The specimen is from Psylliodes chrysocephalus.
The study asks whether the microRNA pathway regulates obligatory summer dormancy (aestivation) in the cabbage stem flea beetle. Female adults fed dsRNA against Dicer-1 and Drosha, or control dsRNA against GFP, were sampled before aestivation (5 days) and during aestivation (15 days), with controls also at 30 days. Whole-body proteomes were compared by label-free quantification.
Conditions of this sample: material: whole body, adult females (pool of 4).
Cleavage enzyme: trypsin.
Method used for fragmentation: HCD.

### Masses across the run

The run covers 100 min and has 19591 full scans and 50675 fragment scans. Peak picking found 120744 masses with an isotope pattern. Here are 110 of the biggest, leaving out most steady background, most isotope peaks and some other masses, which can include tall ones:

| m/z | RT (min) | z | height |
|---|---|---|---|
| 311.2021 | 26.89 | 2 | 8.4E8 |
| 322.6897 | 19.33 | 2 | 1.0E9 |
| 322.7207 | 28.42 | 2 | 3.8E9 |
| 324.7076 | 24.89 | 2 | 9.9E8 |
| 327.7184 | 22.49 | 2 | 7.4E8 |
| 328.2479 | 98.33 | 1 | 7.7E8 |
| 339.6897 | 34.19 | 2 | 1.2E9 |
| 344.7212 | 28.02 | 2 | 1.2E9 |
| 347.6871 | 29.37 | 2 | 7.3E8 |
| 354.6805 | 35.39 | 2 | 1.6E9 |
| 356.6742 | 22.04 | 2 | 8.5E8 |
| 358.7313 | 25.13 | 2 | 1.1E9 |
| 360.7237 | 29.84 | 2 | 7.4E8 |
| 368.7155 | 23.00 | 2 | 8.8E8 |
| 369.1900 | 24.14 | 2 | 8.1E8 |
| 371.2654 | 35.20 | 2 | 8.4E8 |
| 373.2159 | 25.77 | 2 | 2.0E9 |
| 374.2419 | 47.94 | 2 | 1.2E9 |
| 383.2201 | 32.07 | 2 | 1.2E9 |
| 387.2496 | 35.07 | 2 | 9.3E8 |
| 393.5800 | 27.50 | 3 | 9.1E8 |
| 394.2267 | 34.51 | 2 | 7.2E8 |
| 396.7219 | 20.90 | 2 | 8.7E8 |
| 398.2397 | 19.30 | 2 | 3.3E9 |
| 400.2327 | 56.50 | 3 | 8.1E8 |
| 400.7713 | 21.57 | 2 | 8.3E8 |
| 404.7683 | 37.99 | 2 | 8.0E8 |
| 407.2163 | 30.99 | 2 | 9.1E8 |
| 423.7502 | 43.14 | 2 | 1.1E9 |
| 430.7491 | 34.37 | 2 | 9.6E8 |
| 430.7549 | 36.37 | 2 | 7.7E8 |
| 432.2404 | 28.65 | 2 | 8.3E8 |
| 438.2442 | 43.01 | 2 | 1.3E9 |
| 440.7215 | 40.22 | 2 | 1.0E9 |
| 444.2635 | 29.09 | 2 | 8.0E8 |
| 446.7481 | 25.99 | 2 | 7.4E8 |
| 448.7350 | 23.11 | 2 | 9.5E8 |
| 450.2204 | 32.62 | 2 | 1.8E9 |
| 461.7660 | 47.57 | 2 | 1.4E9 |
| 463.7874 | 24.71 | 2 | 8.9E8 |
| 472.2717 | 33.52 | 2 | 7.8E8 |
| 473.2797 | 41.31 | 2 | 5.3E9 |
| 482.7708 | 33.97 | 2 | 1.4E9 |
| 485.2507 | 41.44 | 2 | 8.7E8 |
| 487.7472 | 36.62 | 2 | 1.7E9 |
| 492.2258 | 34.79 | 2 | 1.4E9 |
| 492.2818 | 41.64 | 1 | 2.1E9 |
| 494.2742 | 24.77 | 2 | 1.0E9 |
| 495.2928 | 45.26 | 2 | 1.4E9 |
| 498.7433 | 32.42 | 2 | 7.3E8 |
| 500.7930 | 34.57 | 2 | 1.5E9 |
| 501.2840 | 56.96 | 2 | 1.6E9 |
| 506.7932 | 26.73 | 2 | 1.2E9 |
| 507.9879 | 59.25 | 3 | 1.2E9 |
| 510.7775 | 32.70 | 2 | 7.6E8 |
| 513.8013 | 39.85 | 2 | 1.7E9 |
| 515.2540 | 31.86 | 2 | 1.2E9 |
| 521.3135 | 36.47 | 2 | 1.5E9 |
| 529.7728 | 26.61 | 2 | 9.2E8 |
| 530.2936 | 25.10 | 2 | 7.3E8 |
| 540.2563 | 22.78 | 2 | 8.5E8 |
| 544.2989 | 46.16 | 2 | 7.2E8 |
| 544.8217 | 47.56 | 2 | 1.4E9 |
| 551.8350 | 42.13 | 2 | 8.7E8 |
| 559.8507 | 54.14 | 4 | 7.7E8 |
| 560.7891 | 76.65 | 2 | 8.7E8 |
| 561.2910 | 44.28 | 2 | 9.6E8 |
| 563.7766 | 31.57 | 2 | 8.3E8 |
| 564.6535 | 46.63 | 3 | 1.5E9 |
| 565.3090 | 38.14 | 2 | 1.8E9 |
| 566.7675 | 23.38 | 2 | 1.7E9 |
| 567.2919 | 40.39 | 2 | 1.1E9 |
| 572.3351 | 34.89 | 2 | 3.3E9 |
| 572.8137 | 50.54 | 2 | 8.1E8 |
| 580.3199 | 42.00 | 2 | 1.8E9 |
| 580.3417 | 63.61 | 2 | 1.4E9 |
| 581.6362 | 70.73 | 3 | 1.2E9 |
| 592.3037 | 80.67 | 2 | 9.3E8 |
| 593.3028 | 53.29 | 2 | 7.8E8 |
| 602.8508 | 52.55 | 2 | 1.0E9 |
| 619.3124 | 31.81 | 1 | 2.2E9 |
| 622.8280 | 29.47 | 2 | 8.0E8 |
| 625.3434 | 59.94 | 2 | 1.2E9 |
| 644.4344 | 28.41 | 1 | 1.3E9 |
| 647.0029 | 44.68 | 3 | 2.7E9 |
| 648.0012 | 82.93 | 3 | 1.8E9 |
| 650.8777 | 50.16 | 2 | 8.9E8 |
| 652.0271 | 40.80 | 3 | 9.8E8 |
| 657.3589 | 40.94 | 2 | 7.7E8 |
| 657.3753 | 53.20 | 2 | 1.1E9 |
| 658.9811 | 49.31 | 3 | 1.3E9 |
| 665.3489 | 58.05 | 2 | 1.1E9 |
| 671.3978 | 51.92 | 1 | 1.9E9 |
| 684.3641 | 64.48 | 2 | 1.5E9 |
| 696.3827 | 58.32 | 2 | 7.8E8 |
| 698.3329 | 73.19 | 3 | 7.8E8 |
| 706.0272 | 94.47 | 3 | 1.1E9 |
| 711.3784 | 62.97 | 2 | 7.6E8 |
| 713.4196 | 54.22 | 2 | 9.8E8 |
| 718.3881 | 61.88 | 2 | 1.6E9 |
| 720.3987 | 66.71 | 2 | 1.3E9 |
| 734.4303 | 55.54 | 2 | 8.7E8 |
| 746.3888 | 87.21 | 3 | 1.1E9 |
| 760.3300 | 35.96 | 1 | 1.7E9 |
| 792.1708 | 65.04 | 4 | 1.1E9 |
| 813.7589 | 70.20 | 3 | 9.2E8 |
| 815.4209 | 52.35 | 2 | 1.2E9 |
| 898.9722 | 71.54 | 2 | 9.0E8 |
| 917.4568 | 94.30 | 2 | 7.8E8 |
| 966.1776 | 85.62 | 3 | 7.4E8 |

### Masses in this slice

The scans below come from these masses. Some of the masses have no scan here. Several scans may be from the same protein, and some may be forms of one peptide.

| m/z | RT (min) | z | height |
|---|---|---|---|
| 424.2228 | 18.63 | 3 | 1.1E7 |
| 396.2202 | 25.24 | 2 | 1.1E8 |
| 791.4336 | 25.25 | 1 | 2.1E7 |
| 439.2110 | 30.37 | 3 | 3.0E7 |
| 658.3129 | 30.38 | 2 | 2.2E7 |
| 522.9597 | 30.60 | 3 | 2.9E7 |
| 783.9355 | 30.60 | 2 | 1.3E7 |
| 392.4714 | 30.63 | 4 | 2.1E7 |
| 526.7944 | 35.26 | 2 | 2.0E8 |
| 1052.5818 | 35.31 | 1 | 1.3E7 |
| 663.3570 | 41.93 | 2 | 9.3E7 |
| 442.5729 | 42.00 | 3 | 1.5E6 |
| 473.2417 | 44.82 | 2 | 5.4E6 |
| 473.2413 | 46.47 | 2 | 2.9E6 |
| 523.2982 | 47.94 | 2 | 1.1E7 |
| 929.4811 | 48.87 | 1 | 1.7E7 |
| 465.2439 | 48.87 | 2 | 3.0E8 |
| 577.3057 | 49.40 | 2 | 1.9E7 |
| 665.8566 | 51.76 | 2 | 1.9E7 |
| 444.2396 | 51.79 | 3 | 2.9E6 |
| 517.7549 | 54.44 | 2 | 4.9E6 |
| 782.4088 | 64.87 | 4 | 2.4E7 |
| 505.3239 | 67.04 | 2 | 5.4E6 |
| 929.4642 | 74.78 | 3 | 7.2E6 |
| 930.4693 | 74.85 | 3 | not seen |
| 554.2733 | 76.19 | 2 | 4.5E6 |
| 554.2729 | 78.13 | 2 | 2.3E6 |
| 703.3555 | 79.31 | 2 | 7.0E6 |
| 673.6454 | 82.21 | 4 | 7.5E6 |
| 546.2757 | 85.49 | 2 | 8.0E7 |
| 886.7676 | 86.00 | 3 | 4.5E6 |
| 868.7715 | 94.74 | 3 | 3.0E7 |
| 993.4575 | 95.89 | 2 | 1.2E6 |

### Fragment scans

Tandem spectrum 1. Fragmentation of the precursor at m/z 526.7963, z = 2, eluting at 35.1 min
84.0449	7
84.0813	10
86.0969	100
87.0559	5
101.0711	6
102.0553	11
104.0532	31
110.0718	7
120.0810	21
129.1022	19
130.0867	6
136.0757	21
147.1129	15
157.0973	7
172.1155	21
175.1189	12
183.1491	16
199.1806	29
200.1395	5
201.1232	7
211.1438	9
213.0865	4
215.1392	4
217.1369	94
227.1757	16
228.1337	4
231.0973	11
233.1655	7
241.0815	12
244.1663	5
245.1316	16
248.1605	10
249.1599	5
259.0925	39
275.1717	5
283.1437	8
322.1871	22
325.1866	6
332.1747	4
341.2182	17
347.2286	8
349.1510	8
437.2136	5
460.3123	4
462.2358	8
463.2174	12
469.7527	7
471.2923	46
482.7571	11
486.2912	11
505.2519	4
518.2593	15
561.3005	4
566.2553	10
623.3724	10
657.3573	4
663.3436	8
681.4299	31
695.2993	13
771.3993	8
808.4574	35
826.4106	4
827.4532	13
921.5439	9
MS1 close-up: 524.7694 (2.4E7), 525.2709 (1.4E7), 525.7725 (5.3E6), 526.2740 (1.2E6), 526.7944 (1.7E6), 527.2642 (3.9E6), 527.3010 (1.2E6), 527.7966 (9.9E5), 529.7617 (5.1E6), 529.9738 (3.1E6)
Likeliest peptide: MLGQYLVTK 0.99
From: Succinate--CoA ligase [ADP-forming] subunit beta, mitochondrial (PSYICH_LOCUS8601, A0A9P0CZ46)
Assigned peaks:
147.1129	y1
248.1605	y2
347.2286	y3
460.3123	y4
623.3724	y5
808.4574	y7
921.5439	y8
245.1316	b2
129.1022	y1-H2O
130.0867	y1-NH3
217.1369	a2
349.1510	int GQY
462.2358	int LGQY
84.0449	imm(Q-NH3)
84.0813	imm(K-NH3)
86.0969	imm(L/I)
101.0711	imm(Q)
104.0532	imm(M)
136.0757	imm(Y)

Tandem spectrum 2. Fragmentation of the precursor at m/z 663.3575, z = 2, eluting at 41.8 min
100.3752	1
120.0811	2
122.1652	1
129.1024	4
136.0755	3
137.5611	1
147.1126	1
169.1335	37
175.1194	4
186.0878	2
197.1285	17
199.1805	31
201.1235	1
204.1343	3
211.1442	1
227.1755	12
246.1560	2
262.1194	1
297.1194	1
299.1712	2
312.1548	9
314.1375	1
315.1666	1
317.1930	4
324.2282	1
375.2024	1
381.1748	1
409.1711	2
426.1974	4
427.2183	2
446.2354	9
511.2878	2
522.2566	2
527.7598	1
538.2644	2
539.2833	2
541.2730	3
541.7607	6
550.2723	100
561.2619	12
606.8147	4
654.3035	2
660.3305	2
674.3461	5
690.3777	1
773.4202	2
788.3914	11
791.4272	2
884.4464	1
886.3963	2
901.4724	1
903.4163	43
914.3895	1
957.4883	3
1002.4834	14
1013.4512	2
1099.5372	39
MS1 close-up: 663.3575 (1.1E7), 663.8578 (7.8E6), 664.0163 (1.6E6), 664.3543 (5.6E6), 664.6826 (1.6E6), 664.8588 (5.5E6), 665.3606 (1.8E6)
Likeliest peptide: ILPVDNLDEAAR 0.99
From: Succinate--CoA ligase [ADP-forming] subunit beta, mitochondrial (PSYICH_LOCUS8601, A0A9P0CZ46)
Assigned peaks:
175.1194	y1
246.1560	y2
317.1930	y3
446.2354	y4
561.2619	y5
674.3461	y6
788.3914	y7
903.4163	y8
1002.4834	y9
1099.5372	y10
550.2723	y10^2
606.8147	y11^2
227.1755	b2
324.2282	b3
886.3963	y8-NH3
541.7607	y10-NH3^2
199.1805	a2
169.1335	int PV-CO
197.1285	int PV
211.1442	int LP
312.1548	int PVD
426.1974	int PVDN
539.2833	int PVDNL
Likely interfering peptide: QLGQQLNDVQGK, charge 2, m/z 664.35; its peaks: y1 147.1126, y2 204.1343, b3 299.1712, y6 660.3305, y7 773.4202, y8 901.4724

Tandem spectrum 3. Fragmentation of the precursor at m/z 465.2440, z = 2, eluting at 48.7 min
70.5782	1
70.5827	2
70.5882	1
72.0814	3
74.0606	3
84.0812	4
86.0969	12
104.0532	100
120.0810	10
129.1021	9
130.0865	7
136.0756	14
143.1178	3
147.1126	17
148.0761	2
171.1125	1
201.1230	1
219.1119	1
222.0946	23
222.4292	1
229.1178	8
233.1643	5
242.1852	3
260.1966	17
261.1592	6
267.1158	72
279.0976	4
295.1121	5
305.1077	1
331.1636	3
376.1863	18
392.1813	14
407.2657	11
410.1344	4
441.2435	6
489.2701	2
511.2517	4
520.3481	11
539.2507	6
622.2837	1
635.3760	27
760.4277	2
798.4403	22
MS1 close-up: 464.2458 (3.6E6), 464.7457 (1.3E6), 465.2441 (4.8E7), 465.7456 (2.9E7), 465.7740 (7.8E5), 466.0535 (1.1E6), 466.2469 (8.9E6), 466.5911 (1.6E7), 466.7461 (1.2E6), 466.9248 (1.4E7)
Likeliest peptide: MYDLFIK 0.99
From: Succinate--CoA ligase [ADP-forming] subunit beta, mitochondrial (PSYICH_LOCUS8601, A0A9P0CZ46)
Assigned peaks:
147.1126	y1
260.1966	y2
407.2657	y3
520.3481	y4
635.3760	y5
798.4403	y6
295.1121	b2
410.1344	b3
129.1021	y1-H2O
130.0865	y1-NH3
242.1852	y2-H2O
267.1158	a2
201.1230	int DL-CO
229.1178	int DL
233.1643	int LF-CO
261.1592	int LF
279.0976	int YD
376.1863	int DLF
392.1813	int YDL
489.2701	int DLFI
539.2507	int YDLF
84.0812	imm(K-NH3)
86.0969	imm(L/I)
104.0532	imm(M)
120.0810	imm(F)
136.0756	imm(Y)

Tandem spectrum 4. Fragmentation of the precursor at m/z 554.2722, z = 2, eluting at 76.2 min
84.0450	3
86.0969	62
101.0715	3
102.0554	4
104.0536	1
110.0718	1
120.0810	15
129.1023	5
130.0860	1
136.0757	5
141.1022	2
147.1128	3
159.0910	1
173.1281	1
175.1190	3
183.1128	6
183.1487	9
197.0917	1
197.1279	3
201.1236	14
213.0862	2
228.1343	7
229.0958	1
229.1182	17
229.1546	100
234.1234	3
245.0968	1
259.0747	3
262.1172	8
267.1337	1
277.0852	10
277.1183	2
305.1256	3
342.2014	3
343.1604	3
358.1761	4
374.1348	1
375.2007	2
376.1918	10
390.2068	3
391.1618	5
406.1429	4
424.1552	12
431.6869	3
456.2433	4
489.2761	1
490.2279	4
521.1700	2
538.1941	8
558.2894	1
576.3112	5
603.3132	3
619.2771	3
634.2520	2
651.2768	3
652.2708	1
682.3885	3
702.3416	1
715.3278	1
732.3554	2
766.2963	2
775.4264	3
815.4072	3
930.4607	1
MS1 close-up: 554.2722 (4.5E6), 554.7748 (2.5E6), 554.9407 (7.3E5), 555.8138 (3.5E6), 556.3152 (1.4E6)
Likeliest peptide: LDINFEM(+15.99)PL 0.99
From: Succinate--CoA ligase [ADP-forming] subunit beta, mitochondrial (PSYICH_LOCUS8601, A0A9P0CZ46)
Assigned peaks:
229.1546	y2
376.1918	y3
229.1182	b2
342.2014	b3
456.2433	b4
603.3132	b5
732.3554	b6
358.1761	y3-H2O
702.3416	y6-CH4SO
930.4607	y8-CH4SO
715.3278	b6-NH3
201.1236	a2
228.1343	int IN
234.1234	int NF-CO
245.0968	int M(+15.99)P
259.0747	int EM(+15.99)-H2O
262.1172	int NF
277.0852	int EM(+15.99)
277.1183	int FE
343.1604	int DIN
374.1348	int EM(+15.99)P
375.2007	int INF
391.1618	int NFE
406.1429	int FEM(+15.99)-H2O
424.1552	int FEM(+15.99)
490.2279	int DINF
538.1941	int NFEM(+15.99)
84.0450	imm(E-H2O)
86.0969	imm(L/I)
102.0554	imm(E)
104.0536	imm(M)
120.0810	imm(F)

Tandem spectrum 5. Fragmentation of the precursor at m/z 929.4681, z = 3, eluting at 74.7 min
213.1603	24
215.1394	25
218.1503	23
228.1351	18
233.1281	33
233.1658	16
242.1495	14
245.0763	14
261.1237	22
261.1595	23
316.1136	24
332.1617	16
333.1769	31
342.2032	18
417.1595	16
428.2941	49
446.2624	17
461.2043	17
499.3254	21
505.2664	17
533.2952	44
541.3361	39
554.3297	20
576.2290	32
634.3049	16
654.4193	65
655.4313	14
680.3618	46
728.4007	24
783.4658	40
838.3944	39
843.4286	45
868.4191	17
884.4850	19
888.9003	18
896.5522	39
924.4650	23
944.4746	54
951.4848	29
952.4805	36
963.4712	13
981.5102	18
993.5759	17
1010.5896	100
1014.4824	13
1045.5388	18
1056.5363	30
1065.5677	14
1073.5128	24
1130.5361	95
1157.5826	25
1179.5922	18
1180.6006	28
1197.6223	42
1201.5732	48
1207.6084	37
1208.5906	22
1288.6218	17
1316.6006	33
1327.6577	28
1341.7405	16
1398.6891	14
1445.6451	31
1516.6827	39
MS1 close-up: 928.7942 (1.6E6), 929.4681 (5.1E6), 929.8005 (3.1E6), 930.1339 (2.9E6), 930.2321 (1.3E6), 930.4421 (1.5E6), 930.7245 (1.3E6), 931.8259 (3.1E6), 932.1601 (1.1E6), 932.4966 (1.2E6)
Likeliest peptide: KDALLIEINPYAEDAGETYFSLDAK 0.99
From: Succinate--CoA ligase [ADP-forming] subunit beta, mitochondrial (PSYICH_LOCUS8601, A0A9P0CZ46)
Assigned peaks:
218.1503	y2
333.1769	y3
446.2624	y4
533.2952	y5
680.3618	y6
843.4286	y7
944.4746	y8
1073.5128	y9
1130.5361	y10
1201.5732	y11
1316.6006	y12
1445.6451	y13
1516.6827	y14
888.9003	y16^2
541.3361	b5
654.4193	b6
783.4658	b7
896.5522	b8
1010.5896	b9
554.3297	b10^2
1341.7405	b12
963.4712	b18-H2O^2
228.1351	int IN
233.1281	int PY-CO
245.0763	int ED
261.1237	int PY
316.1136	int AED
332.1617	int PYA
461.2043	int PYAE
576.2290	int PYAED

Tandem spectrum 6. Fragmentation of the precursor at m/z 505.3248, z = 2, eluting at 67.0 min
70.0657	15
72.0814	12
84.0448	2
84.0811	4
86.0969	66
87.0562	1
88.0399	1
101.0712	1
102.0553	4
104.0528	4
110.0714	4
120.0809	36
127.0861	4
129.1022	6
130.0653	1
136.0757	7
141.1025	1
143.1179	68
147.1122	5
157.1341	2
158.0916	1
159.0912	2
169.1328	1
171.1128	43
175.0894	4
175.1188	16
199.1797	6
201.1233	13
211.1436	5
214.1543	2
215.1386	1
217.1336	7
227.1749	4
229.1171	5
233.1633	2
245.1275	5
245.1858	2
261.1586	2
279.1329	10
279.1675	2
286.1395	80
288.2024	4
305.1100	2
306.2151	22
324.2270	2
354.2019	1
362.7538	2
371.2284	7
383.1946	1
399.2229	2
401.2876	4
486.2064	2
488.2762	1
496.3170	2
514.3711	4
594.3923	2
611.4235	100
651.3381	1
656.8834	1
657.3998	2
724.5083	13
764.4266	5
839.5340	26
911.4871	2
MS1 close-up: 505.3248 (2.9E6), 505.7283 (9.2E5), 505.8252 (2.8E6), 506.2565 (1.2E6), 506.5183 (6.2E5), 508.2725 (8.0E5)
Likeliest peptide: GLDLPLIIR 0.99
From: Beta-glucuronidase (PSYICH_LOCUS4317, A0A9P0G5Y7)
Assigned peaks:
175.1188	y1
288.2024	y2
401.2876	y3
514.3711	y4
611.4235	y5
306.2151	y5^2
724.5083	y6
362.7538	y6^2
839.5340	y7
171.1128	b2
286.1395	b3
399.2229	b4
158.0916	y1-NH3
594.3923	y5-NH3
143.1179	a2
371.2284	a4
496.3170	precursor-H2O^2
199.1797	int LI-CO
201.1233	int LD-CO
211.1436	int LP
227.1749	int LI
229.1171	int LD
324.2270	int LPL
70.0657	imm(P)
86.0969	imm(L/I)
88.0399	imm(D)

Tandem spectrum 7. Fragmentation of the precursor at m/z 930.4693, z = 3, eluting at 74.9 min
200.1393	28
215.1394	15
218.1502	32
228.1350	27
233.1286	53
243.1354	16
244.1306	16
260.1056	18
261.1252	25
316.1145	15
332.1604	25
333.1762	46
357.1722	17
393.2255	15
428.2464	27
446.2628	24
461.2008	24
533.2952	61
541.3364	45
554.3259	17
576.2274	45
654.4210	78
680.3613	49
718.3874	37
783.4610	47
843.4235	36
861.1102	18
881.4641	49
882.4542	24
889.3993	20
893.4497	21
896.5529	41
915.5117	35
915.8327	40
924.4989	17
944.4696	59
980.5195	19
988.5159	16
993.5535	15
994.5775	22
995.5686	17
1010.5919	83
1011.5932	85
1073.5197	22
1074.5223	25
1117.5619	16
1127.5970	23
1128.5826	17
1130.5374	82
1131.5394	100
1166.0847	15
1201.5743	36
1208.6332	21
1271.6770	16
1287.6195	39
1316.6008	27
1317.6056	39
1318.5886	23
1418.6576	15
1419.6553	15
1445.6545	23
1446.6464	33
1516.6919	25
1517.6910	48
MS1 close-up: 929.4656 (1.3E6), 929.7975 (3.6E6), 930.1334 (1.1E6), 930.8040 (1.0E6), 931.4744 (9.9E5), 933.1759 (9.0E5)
Likeliest peptide: KDALLIEINPYAEDAGETYFSLDAK at M+3 0.99
From: Succinate--CoA ligase [ADP-forming] subunit beta, mitochondrial (PSYICH_LOCUS8601, A0A9P0CZ46)
Assigned peaks:
218.1502	y2
333.1762	y3
446.2628	y4
533.2952	y5
680.3613	y6
843.4235	y7
944.4696	y8
1073.5197	y9
1130.5374	y10
1201.5743	y11
1316.6008	y12
1445.6545	y13
1516.6919	y14
244.1306	b2
428.2464	b4
541.3364	b5
654.4210	b6
783.4610	b7
896.5529	b8
1010.5919	b9
554.3259	b10^2
200.1393	y2-H2O
993.5535	b9-NH3
215.1394	int IE-CO
228.1350	int IN
233.1286	int PY-CO
243.1354	int IE
261.1252	int PY
316.1145	int AED
332.1604	int PYA
461.2008	int PYAE
1011.5932	b9 isotope
1074.5223	y9 isotope
1131.5394	y10 isotope
1317.6056	y12 isotope
1446.6464	y13 isotope
1517.6910	y14 isotope

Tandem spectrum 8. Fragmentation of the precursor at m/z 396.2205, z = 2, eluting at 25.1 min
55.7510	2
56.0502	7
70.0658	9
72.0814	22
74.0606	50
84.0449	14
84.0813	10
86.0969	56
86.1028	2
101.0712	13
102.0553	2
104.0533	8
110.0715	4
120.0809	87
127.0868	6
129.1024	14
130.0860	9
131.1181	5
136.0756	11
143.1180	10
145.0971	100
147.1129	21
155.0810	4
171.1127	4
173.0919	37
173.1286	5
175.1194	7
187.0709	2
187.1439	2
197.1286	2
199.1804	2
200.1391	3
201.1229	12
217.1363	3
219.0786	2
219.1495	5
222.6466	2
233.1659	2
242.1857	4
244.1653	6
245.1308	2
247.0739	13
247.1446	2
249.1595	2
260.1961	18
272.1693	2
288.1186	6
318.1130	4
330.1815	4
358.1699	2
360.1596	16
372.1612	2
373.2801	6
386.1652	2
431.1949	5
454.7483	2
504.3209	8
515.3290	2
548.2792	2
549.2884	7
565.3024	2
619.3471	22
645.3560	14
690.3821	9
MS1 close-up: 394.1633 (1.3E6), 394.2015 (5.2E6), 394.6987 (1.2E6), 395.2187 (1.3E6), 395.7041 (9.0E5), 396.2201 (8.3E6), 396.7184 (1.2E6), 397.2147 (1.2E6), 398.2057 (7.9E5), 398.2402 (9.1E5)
Likeliest peptide: TADMLLK 0.99
From: Succinate--CoA ligase [ADP-forming] subunit beta, mitochondrial (PSYICH_LOCUS8601, A0A9P0CZ46)
Assigned peaks:
147.1129	y1
260.1961	y2
373.2801	y3
504.3209	y4
619.3471	y5
690.3821	y6
173.0919	b2
288.1186	b3
129.1024	y1-H2O
130.0860	y1-NH3
242.1857	y2-H2O
155.0810	b2-H2O
74.0606	a1
145.0971	a2
187.0709	int AD
217.1363	int ML-CO
219.0786	int DM-CO
245.1308	int ML
247.0739	int DM
318.1130	int ADM
360.1596	int DML
431.1949	int ADML
84.0813	imm(K-NH3)
86.0969	imm(L/I)
104.0533	imm(M)

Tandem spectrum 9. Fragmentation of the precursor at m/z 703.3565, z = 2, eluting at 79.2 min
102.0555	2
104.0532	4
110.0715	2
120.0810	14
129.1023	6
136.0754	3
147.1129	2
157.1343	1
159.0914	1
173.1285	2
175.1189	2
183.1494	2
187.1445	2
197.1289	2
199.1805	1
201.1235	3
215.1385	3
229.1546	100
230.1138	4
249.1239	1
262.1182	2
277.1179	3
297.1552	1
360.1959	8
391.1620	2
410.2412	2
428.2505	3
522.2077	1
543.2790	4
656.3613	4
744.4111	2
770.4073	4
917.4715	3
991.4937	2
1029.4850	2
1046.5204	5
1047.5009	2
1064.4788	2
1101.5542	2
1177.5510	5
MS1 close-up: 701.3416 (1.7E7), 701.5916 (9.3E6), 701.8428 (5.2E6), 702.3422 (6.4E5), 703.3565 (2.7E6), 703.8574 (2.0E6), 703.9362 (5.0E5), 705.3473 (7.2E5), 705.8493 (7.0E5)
Likeliest peptide: DAKLDINFEMPL 0.99
From: Succinate--CoA ligase [ADP-forming] subunit beta, mitochondrial (PSYICH_LOCUS8601, A0A9P0CZ46)
Assigned peaks:
229.1546	y2
360.1959	y3
428.2505	b4
543.2790	b5
656.3613	b6
770.4073	b7
917.4715	b8
1046.5204	b9
1177.5510	b10
297.1552	b3-H2O
410.2412	b4-H2O
1029.4850	b9-NH3
249.1239	int FE-CO
262.1182	int NF
277.1179	int FE
391.1620	int NFE
102.0555	imm(E)
104.0532	imm(M)
120.0810	imm(F)

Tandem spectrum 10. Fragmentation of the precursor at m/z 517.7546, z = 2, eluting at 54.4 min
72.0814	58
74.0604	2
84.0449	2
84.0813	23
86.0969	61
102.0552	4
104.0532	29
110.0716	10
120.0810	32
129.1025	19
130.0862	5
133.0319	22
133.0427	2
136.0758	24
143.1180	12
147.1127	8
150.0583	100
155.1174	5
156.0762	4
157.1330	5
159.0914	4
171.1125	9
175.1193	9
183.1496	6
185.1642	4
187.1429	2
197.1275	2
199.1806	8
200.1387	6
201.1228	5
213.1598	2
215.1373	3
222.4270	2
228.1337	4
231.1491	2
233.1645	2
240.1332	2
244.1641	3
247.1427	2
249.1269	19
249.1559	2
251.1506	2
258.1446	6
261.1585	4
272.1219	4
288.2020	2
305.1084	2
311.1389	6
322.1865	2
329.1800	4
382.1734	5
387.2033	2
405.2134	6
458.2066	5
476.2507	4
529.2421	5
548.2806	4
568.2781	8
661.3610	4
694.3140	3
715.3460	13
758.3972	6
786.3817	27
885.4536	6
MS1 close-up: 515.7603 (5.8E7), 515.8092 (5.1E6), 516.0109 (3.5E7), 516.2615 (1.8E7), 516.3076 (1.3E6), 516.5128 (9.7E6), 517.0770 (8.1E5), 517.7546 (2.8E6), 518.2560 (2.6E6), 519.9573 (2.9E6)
Likeliest peptide: KEFYFAVM 0.99
From: Succinate--CoA ligase [ADP-forming] subunit beta, mitochondrial (PSYICH_LOCUS8601, A0A9P0CZ46)
Assigned peaks:
150.0583	y1
249.1269	y2
258.1446	b2
405.2134	b3
568.2781	b4
715.3460	b5
786.3817	b6
885.4536	b7
240.1332	b2-H2O
387.2033	b3-H2O
143.1180	int AV-CO
171.1125	int AV
311.1389	int FY
382.1734	int YFA
458.2066	int FYF
529.2421	int FYFA
72.0814	imm(V)
84.0449	imm(E-H2O)
84.0813	imm(K-NH3)
102.0552	imm(E)
104.0532	imm(M)
120.0810	imm(F)
136.0758	imm(Y)

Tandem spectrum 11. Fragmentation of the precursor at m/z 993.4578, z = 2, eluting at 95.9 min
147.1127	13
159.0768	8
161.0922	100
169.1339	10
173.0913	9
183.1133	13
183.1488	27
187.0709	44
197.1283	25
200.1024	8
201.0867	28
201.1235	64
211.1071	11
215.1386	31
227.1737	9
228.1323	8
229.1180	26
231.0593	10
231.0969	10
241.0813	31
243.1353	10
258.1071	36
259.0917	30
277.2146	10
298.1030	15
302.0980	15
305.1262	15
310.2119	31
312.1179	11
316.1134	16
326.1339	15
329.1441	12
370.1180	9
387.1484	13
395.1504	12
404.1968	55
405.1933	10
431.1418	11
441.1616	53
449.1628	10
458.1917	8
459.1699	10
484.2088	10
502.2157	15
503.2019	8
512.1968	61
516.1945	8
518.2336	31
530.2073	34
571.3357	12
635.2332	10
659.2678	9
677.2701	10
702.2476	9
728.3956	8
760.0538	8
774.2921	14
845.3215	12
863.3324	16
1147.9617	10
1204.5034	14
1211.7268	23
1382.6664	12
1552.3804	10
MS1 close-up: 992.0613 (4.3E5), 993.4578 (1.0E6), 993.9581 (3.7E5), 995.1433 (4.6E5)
Likeliest peptide: no reliable match

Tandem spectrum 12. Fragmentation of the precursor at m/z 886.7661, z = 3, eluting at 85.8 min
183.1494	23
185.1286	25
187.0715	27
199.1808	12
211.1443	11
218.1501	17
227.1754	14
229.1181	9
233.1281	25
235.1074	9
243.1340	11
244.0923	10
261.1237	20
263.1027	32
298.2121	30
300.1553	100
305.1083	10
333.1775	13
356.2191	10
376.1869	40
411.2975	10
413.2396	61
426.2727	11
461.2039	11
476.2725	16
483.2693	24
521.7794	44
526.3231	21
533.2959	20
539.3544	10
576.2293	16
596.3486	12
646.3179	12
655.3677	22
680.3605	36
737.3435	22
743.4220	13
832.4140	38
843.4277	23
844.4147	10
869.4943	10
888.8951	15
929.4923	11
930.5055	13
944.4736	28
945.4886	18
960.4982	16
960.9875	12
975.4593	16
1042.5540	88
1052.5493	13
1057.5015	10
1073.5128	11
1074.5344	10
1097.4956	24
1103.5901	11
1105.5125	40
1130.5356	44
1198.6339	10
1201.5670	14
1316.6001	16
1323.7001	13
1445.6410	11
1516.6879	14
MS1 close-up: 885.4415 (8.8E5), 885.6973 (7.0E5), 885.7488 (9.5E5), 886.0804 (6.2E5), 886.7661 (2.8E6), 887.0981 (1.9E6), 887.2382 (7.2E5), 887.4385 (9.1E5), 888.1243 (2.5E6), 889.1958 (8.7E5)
Relative to scan 5, this peptide measures about 128.11 Da lighter. Shared peaks include scan 5's y8, y9, y10, y11, y12, y13, y14 and y16^2. Shifted by that mass: that scan's b5 to 413.2396 (b4 here), b6 to 526.3231 (b5 here), b7 to 655.3677 (b6 here).
Likeliest peptide: DALLIEINPYAEDAGETYFSLDAK 0.99
From: Succinate--CoA ligase [ADP-forming] subunit beta, mitochondrial (PSYICH_LOCUS8601, A0A9P0CZ46)
Assigned peaks:
218.1501	y2
333.1775	y3
533.2959	y5
680.3605	y6
843.4277	y7
944.4736	y8
1073.5128	y9
1130.5356	y10
1201.5670	y11
1316.6001	y12
1445.6410	y13
1516.6879	y14
888.8951	y16^2
187.0715	b2
300.1553	b3
413.2396	b4
526.3231	b5
655.3677	b6
244.0923	int DAG
298.2121	int ALL
356.2191	int LIE
411.2975	int ALLI
461.2039	int PYAE
576.2293	int PYAED

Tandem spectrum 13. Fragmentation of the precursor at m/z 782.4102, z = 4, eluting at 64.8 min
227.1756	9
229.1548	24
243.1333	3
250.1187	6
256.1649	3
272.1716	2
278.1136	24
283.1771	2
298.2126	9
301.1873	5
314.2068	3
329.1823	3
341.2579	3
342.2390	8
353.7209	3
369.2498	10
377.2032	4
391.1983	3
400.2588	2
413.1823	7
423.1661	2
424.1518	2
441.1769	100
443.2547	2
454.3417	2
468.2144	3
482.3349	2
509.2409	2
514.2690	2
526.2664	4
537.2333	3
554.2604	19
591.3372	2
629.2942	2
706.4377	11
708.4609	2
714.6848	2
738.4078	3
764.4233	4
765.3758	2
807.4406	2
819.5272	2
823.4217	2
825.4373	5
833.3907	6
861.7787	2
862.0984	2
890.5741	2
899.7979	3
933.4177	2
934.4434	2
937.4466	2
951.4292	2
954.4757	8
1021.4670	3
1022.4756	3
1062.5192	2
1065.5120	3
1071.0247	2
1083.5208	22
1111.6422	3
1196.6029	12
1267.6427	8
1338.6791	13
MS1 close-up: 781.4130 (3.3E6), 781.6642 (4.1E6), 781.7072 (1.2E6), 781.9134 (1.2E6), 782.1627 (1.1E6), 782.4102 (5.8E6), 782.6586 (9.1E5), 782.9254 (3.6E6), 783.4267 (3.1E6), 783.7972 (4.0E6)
Likeliest peptide: LGIMILDEVPAVNTENYNNDLLENHKR at M+2 0.55; none of these 0.45
From: Beta-glucuronidase (PSYICH_LOCUS4317, A0A9P0G5Y7), if the peptide is right
Assigned peaks:
765.3758	y12^2
937.4466	y15^2
1022.4756	y17^2
1071.0247	y18^2
1062.5192	y18-NH3^2
738.4078	b7-H2O

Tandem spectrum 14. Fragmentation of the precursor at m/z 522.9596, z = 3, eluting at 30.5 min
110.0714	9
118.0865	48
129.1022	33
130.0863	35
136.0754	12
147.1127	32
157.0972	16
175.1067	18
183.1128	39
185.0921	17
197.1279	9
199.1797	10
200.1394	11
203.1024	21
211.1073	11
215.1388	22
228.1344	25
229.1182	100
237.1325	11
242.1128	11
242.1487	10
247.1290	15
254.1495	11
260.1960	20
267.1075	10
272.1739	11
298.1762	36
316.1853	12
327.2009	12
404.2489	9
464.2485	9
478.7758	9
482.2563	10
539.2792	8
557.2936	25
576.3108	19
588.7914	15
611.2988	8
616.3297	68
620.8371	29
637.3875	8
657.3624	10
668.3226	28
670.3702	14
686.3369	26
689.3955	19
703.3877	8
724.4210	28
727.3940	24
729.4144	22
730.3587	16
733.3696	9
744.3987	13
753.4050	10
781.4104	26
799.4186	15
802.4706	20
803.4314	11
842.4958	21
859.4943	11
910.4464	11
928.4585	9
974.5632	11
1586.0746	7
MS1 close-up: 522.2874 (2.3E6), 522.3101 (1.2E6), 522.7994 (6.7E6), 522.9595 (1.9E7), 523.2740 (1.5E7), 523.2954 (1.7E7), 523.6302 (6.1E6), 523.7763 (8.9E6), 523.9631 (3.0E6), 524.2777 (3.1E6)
Likeliest peptide: LNVHEHISYTLLK 0.99
From: Succinate--CoA ligase [ADP-forming] subunit beta, mitochondrial (PSYICH_LOCUS8601, A0A9P0CZ46)
Assigned peaks:
147.1127	y1
260.1960	y2
637.3875	y5
724.4210	y6
974.5632	y8
620.8371	y10^2
670.3702	y11^2
727.3940	y12^2
228.1344	b2
327.2009	b3
730.3587	b6
129.1022	y1-H2O
130.0863	y1-NH3
478.7758	y8-H2O^2
211.1073	b2-NH3
588.7914	b10-H2O^2
200.1394	a2
110.0714	imm(H)
136.0754	imm(Y)

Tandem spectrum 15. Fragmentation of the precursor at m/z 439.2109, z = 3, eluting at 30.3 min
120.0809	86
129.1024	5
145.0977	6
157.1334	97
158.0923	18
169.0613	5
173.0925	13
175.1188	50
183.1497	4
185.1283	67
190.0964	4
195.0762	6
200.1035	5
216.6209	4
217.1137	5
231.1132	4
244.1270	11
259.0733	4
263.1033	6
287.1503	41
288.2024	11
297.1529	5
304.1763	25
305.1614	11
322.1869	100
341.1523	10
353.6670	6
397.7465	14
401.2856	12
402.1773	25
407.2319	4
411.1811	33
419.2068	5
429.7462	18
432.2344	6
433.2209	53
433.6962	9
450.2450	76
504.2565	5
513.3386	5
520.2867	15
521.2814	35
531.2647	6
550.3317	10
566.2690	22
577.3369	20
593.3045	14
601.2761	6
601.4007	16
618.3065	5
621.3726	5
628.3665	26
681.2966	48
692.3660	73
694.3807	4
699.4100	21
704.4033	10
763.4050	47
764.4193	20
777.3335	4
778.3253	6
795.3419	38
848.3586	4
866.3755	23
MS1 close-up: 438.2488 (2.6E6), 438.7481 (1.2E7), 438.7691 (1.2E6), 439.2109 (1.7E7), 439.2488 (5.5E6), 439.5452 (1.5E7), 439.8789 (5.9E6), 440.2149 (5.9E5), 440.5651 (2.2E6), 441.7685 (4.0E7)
Likeliest peptide: FRFDDNAQFR 0.99
From: Succinate--CoA ligase [ADP-forming] subunit beta, mitochondrial (PSYICH_LOCUS8601, A0A9P0CZ46)
Assigned peaks:
175.1188	y1
322.1869	y2
450.2450	y3
521.2814	y4
304.1763	b2
566.2690	b4
681.2966	b5
341.1523	b5^2
795.3419	b6
866.3755	b7
433.6962	b7^2
158.0923	y1-NH3
305.1614	y2-NH3
432.2344	y3-H2O
433.2209	y3-NH3
217.1137	y3-NH3^2
504.2565	y4-NH3
287.1503	b2-NH3
777.3335	b6-H2O
848.3586	b7-H2O
200.1035	int AQ
263.1033	int FD
120.0809	imm(F)
Likely interfering peptide: LADGLM(+15.99)LK, charge 2, m/z 438.75; its peaks: b2 185.1283, y3 407.2319, y5 577.3369, y6 692.3660, y7 763.4050

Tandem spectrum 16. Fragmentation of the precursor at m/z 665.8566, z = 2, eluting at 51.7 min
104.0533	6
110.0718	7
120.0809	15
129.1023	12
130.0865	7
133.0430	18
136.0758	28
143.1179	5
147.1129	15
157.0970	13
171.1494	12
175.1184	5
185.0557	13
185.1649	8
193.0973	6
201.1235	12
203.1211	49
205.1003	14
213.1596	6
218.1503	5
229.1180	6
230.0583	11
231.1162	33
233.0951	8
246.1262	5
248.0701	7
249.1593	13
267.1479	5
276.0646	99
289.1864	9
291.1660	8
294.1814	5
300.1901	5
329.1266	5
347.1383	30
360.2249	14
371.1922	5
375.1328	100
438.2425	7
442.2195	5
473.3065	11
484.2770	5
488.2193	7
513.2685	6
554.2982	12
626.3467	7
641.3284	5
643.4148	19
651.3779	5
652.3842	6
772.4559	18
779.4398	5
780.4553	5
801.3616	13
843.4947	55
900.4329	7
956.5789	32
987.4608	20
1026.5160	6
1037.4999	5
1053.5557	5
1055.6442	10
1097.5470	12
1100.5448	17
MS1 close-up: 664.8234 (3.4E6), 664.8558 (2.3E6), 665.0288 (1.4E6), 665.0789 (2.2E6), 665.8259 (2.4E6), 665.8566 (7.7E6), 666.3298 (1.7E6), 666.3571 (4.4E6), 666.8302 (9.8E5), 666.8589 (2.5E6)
Likeliest peptide: C(+57.02)DVIAEGIIAAAK 0.99
From: Succinate--CoA ligase [ADP-forming] subunit beta, mitochondrial (PSYICH_LOCUS8601, A0A9P0CZ46)
Assigned peaks:
147.1129	y1
218.1503	y2
289.1864	y3
360.2249	y4
473.3065	y5
643.4148	y7
772.4559	y8
843.4947	y9
956.5789	y10
1055.6442	y11
276.0646	b2
375.1328	b3
488.2193	b4
129.1023	y1-H2O
130.0865	y1-NH3
201.1235	y2-NH3
133.0430	a1
248.0701	a2
347.1383	a3
185.1649	int VI-CO
213.1596	int VI
371.1922	int IAEG

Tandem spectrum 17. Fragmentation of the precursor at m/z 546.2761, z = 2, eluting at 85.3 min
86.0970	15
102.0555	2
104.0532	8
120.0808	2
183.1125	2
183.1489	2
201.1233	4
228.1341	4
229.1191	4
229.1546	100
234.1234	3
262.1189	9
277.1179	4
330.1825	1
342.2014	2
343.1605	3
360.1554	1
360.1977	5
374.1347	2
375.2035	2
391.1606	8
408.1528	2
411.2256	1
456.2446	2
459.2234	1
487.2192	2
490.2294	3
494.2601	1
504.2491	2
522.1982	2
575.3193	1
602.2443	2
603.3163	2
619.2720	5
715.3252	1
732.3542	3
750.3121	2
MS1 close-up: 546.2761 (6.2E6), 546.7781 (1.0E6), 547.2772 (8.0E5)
Compared with scan 4, this peptide measures about 15.99 Da lighter. Recurring here: that scan's b2, b3, b4, b5, b6 and y2. Moved by the same mass: that scan's y3 to 360.1977.
Likeliest peptide: LDINFEMPL 0.99
From: Succinate--CoA ligase [ADP-forming] subunit beta, mitochondrial (PSYICH_LOCUS8601, A0A9P0CZ46)
Assigned peaks:
229.1546	y2
360.1977	y3
229.1191	b2
342.2014	b3
456.2446	b4
603.3163	b5
732.3542	b6
715.3252	b6-NH3
201.1233	a2
575.3193	a5
228.1341	int IN
234.1234	int NF-CO
262.1189	int NF
277.1179	int FE
343.1605	int DIN
375.2035	int INF
391.1606	int NFE
490.2294	int DINF
504.2491	int INFE
522.1982	int NFEM
86.0970	imm(L/I)
102.0555	imm(E)
104.0532	imm(M)
120.0808	imm(F)

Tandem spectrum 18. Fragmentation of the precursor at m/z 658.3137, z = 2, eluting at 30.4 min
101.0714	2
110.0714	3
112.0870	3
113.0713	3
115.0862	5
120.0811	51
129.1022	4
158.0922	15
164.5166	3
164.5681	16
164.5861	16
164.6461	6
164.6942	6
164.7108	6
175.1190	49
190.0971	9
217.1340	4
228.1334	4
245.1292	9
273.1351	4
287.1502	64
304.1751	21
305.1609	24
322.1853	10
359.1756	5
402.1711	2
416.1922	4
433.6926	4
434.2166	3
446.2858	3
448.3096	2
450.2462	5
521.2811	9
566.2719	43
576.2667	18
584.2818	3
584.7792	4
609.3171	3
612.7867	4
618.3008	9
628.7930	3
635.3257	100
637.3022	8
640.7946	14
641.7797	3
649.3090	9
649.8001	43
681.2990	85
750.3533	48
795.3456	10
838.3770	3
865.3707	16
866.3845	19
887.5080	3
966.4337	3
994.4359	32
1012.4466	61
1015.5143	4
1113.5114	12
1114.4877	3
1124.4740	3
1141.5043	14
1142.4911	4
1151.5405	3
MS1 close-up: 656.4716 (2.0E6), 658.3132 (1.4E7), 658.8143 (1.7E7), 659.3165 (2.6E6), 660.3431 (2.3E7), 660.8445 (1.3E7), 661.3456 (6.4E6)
Same neutral mass as scan 15, at another charge and at about the same time. Recurring here: scan 15's b5, b6, b7, b7^2, y1, y2, y3 and y4.
Likeliest peptide: FRFDDNAQFR 0.99
From: Succinate--CoA ligase [ADP-forming] subunit beta, mitochondrial (PSYICH_LOCUS8601, A0A9P0CZ46)
Assigned peaks:
175.1190	y1
322.1853	y2
450.2462	y3
521.2811	y4
635.3257	y5
750.3533	y6
1012.4466	y8
584.7792	y9^2
304.1751	b2
566.2719	b4
681.2990	b5
795.3456	b6
866.3845	b7
433.6926	b7^2
994.4359	b8
1141.5043	b9
158.0922	y1-NH3
305.1609	y2-NH3
618.3008	y5-NH3
576.2667	y9-NH3^2
287.1502	b2-NH3
434.2166	b3-NH3
1124.4740	b9-NH3
1113.5114	a9
649.3090	precursor-H2O^2
649.8001	precursor-NH3^2
101.0714	imm(Q)
112.0870	imm(R-NH3)
120.0811	imm(F)

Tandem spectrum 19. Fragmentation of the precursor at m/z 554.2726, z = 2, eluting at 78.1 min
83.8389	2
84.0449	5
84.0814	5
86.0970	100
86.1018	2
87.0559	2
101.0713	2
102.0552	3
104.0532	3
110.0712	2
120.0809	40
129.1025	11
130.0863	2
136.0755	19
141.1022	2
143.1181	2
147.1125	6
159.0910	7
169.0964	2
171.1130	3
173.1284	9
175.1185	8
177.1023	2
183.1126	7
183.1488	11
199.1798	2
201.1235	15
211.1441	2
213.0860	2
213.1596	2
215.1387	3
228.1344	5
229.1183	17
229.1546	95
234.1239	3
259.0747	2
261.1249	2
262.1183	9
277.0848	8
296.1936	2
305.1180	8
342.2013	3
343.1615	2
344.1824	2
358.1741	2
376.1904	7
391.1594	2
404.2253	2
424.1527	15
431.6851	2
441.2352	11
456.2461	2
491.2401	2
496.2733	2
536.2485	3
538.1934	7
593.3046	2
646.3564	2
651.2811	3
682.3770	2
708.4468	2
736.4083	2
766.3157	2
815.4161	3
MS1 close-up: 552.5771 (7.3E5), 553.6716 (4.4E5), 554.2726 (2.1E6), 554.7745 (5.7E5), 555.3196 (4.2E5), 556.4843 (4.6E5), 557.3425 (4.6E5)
Same precursor as scan 4, but 2 min later. Shared peaks include that scan's b2, b3, b4, y2 and y3.
Likeliest peptide: LDINFEM(+15.99)PL 0.95
From: Succinate--CoA ligase [ADP-forming] subunit beta, mitochondrial (PSYICH_LOCUS8601, A0A9P0CZ46)
Assigned peaks:
229.1546	y2
376.1904	y3
229.1183	b2
342.2013	b3
456.2461	b4
211.1441	y2-H2O
441.2352	y4-CH4SO
201.1235	a2
228.1344	int IN
234.1239	int NF-CO
259.0747	int EM(+15.99)-H2O
262.1183	int NF
277.0848	int EM(+15.99)
343.1615	int DIN
391.1594	int NFE
424.1527	int FEM(+15.99)
538.1934	int NFEM(+15.99)
84.0449	imm(E-H2O)
86.0970	imm(L/I)
87.0559	imm(N)
102.0552	imm(E)
104.0532	imm(M)
120.0809	imm(F)

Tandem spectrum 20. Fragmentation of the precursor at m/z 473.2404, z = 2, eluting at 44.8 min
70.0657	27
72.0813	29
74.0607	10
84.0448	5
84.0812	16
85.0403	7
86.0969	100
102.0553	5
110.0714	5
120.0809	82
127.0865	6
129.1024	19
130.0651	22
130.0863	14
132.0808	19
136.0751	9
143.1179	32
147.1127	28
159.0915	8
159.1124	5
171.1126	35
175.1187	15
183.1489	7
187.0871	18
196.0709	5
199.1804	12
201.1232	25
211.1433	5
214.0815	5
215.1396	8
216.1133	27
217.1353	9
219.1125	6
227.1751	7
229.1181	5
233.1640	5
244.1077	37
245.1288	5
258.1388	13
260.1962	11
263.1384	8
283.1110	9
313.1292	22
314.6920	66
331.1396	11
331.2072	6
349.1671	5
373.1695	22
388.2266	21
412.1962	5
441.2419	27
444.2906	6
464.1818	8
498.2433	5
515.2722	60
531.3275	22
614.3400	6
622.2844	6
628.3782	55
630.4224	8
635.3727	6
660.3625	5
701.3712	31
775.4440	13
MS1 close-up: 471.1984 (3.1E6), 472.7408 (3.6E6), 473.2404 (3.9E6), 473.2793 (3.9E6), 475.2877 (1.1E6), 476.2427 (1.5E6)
Against scan 3, this peptide measures about 15.99 Da heavier. Recurring here: that scan's y1, y2 and y5.
Likeliest peptide: M(+15.99)YDLFIK 0.98
From: Succinate--CoA ligase [ADP-forming] subunit beta, mitochondrial (PSYICH_LOCUS8601, A0A9P0CZ46)
Assigned peaks:
147.1127	y1
260.1962	y2
635.3727	y5
129.1024	y1-H2O
130.0863	y1-NH3
622.2844	b5-CH4SO
283.1110	a2
441.2419	precursor-CH4SO^2
84.0812	imm(K-NH3)
86.0969	imm(L/I)
120.0809	imm(F)
136.0751	imm(Y)

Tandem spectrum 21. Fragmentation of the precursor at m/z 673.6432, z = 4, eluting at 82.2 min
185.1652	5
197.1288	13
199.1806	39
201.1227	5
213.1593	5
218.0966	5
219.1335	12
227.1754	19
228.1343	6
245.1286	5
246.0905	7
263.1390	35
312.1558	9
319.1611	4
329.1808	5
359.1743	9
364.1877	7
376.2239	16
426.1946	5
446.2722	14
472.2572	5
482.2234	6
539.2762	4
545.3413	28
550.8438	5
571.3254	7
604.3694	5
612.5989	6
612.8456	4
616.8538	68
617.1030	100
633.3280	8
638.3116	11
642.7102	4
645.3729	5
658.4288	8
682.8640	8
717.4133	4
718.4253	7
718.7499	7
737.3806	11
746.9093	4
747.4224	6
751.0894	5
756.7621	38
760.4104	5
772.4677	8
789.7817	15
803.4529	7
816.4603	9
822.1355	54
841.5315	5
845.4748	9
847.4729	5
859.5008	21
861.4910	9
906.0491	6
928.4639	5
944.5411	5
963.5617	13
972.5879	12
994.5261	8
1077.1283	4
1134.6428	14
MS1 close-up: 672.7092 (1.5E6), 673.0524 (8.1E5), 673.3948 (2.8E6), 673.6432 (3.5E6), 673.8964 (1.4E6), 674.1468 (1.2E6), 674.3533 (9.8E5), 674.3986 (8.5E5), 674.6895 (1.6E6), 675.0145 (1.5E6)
Likeliest peptide: ILPVDNLDEAARLAVKLSNIVSLAR at M+1 0.95
From: Succinate--CoA ligase [ADP-forming] subunit beta, mitochondrial (PSYICH_LOCUS8601, A0A9P0CZ46)
Assigned peaks:
446.2722	y4
545.3413	y5
658.4288	y6
772.4677	y7
859.5008	y8
972.5879	y9
550.8438	y10^2
841.5315	y16^2
906.0491	y17^2
604.3694	y17^3
963.5617	y18^2
642.7102	y18^3
1077.1283	y20^2
718.4253	y20^3
1134.6428	y21^2
756.7621	y21^3
789.7817	y22^3
822.1355	y23^3
616.8538	y23^4
227.1754	b2
199.1806	a2
312.1558	int PVD
617.1030	y23^4 isotope

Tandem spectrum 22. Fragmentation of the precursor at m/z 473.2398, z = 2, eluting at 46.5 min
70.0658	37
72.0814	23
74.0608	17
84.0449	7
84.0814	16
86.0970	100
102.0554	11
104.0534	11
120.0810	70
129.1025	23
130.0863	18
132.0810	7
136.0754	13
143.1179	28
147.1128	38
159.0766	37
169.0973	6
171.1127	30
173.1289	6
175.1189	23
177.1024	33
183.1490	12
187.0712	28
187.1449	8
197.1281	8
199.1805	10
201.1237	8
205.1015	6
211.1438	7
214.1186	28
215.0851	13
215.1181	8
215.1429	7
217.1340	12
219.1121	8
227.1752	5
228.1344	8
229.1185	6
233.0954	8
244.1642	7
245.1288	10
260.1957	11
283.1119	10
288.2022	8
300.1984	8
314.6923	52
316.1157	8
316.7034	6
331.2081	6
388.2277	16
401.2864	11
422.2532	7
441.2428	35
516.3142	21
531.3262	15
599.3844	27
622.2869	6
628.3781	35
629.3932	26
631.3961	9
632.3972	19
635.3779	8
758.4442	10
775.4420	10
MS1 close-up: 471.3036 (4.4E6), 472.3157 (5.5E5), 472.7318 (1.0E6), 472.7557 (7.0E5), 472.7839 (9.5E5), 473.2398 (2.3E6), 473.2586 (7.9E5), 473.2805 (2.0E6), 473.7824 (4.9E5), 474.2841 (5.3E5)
Same precursor as scan 20, but 2 min later. Recurring here: scan 20's y1, y2 and y5.
Likeliest peptide: M(+15.99)YDLFIK 0.95
From: Succinate--CoA ligase [ADP-forming] subunit beta, mitochondrial (PSYICH_LOCUS8601, A0A9P0CZ46)
Assigned peaks:
147.1128	y1
260.1957	y2
635.3779	y5
129.1025	y1-H2O
130.0863	y1-NH3
622.2869	b5-CH4SO
283.1119	a2
441.2428	precursor-CH4SO^2
84.0814	imm(K-NH3)
86.0970	imm(L/I)
104.0534	imm(M)
120.0810	imm(F)
136.0754	imm(Y)

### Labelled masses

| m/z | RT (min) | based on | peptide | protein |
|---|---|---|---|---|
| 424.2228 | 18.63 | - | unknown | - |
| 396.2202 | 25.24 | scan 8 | TADMLLK | Succinate--CoA ligase [ADP-forming] subunit beta, mitochondrial (A0A9P0CZ46) |
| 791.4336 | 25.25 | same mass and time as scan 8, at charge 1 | TADMLLK | Succinate--CoA ligase [ADP-forming] subunit beta, mitochondrial (A0A9P0CZ46) |
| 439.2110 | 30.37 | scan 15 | FRFDDNAQFR | Succinate--CoA ligase [ADP-forming] subunit beta, mitochondrial (A0A9P0CZ46) |
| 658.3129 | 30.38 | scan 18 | FRFDDNAQFR | Succinate--CoA ligase [ADP-forming] subunit beta, mitochondrial (A0A9P0CZ46) |
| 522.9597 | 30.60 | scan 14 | LNVHEHISYTLLK | Succinate--CoA ligase [ADP-forming] subunit beta, mitochondrial (A0A9P0CZ46) |
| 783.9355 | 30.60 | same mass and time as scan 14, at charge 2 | LNVHEHISYTLLK | Succinate--CoA ligase [ADP-forming] subunit beta, mitochondrial (A0A9P0CZ46) |
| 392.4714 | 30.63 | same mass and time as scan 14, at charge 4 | LNVHEHISYTLLK | Succinate--CoA ligase [ADP-forming] subunit beta, mitochondrial (A0A9P0CZ46) |
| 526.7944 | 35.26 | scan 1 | MLGQYLVTK | Succinate--CoA ligase [ADP-forming] subunit beta, mitochondrial (A0A9P0CZ46) |
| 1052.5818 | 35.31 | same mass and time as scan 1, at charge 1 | MLGQYLVTK | Succinate--CoA ligase [ADP-forming] subunit beta, mitochondrial (A0A9P0CZ46) |
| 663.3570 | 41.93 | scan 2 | ILPVDNLDEAAR | Succinate--CoA ligase [ADP-forming] subunit beta, mitochondrial (A0A9P0CZ46) |
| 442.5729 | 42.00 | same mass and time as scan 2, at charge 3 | ILPVDNLDEAAR | Succinate--CoA ligase [ADP-forming] subunit beta, mitochondrial (A0A9P0CZ46) |
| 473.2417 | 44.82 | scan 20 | M(+15.99)YDLFIK | Succinate--CoA ligase [ADP-forming] subunit beta, mitochondrial (A0A9P0CZ46) |
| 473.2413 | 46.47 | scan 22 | M(+15.99)YDLFIK | Succinate--CoA ligase [ADP-forming] subunit beta, mitochondrial (A0A9P0CZ46) |
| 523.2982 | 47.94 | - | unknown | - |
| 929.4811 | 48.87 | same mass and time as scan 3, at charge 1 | MYDLFIK | Succinate--CoA ligase [ADP-forming] subunit beta, mitochondrial (A0A9P0CZ46) |
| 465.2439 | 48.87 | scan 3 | MYDLFIK | Succinate--CoA ligase [ADP-forming] subunit beta, mitochondrial (A0A9P0CZ46) |
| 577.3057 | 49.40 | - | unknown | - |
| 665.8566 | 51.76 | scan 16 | C(+57.02)DVIAEGIIAAAK | Succinate--CoA ligase [ADP-forming] subunit beta, mitochondrial (A0A9P0CZ46) |
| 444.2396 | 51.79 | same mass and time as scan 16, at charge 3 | C(+57.02)DVIAEGIIAAAK | Succinate--CoA ligase [ADP-forming] subunit beta, mitochondrial (A0A9P0CZ46) |
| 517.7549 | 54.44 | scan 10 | KEFYFAVM | Succinate--CoA ligase [ADP-forming] subunit beta, mitochondrial (A0A9P0CZ46) |
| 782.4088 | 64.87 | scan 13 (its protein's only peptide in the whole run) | LGIMILDEVPAVNTENYNNDLLENHKR at M+2 (uncertain) | Beta-glucuronidase (A0A9P0G5Y7), if the peptide is right (rests on one peptide) |
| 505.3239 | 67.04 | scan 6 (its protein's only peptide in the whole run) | GLDLPLIIR | Beta-glucuronidase (A0A9P0G5Y7) (rests on one peptide) |
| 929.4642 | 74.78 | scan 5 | KDALLIEINPYAEDAGETYFSLDAK | Succinate--CoA ligase [ADP-forming] subunit beta, mitochondrial (A0A9P0CZ46) |
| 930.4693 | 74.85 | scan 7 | KDALLIEINPYAEDAGETYFSLDAK at M+3 | Succinate--CoA ligase [ADP-forming] subunit beta, mitochondrial (A0A9P0CZ46) |
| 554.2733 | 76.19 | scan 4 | LDINFEM(+15.99)PL | Succinate--CoA ligase [ADP-forming] subunit beta, mitochondrial (A0A9P0CZ46) |
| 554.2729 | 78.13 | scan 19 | LDINFEM(+15.99)PL | Succinate--CoA ligase [ADP-forming] subunit beta, mitochondrial (A0A9P0CZ46) |
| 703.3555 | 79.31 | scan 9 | DAKLDINFEMPL | Succinate--CoA ligase [ADP-forming] subunit beta, mitochondrial (A0A9P0CZ46) |
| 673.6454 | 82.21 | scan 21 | ILPVDNLDEAARLAVKLSNIVSLAR at M+1 | Succinate--CoA ligase [ADP-forming] subunit beta, mitochondrial (A0A9P0CZ46) |
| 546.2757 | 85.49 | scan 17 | LDINFEMPL | Succinate--CoA ligase [ADP-forming] subunit beta, mitochondrial (A0A9P0CZ46) |
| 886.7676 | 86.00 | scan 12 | DALLIEINPYAEDAGETYFSLDAK | Succinate--CoA ligase [ADP-forming] subunit beta, mitochondrial (A0A9P0CZ46) |
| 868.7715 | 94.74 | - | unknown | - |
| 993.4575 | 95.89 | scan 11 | unknown | - |

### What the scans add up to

- Scans 1, 2, 3, 4, 5, 7, 8, 9, 10, 12, 14, 15, 16, 17, 18, 19, 20, 21 and 22: 13 peptides of Succinate--CoA ligase [ADP-forming] subunit beta, mitochondrial (PSYICH_LOCUS8601, A0A9P0CZ46). These scans cover residues 37-49, 119-127, 149-156, 219-267, 367-379 and 410-446 of its 446 residues.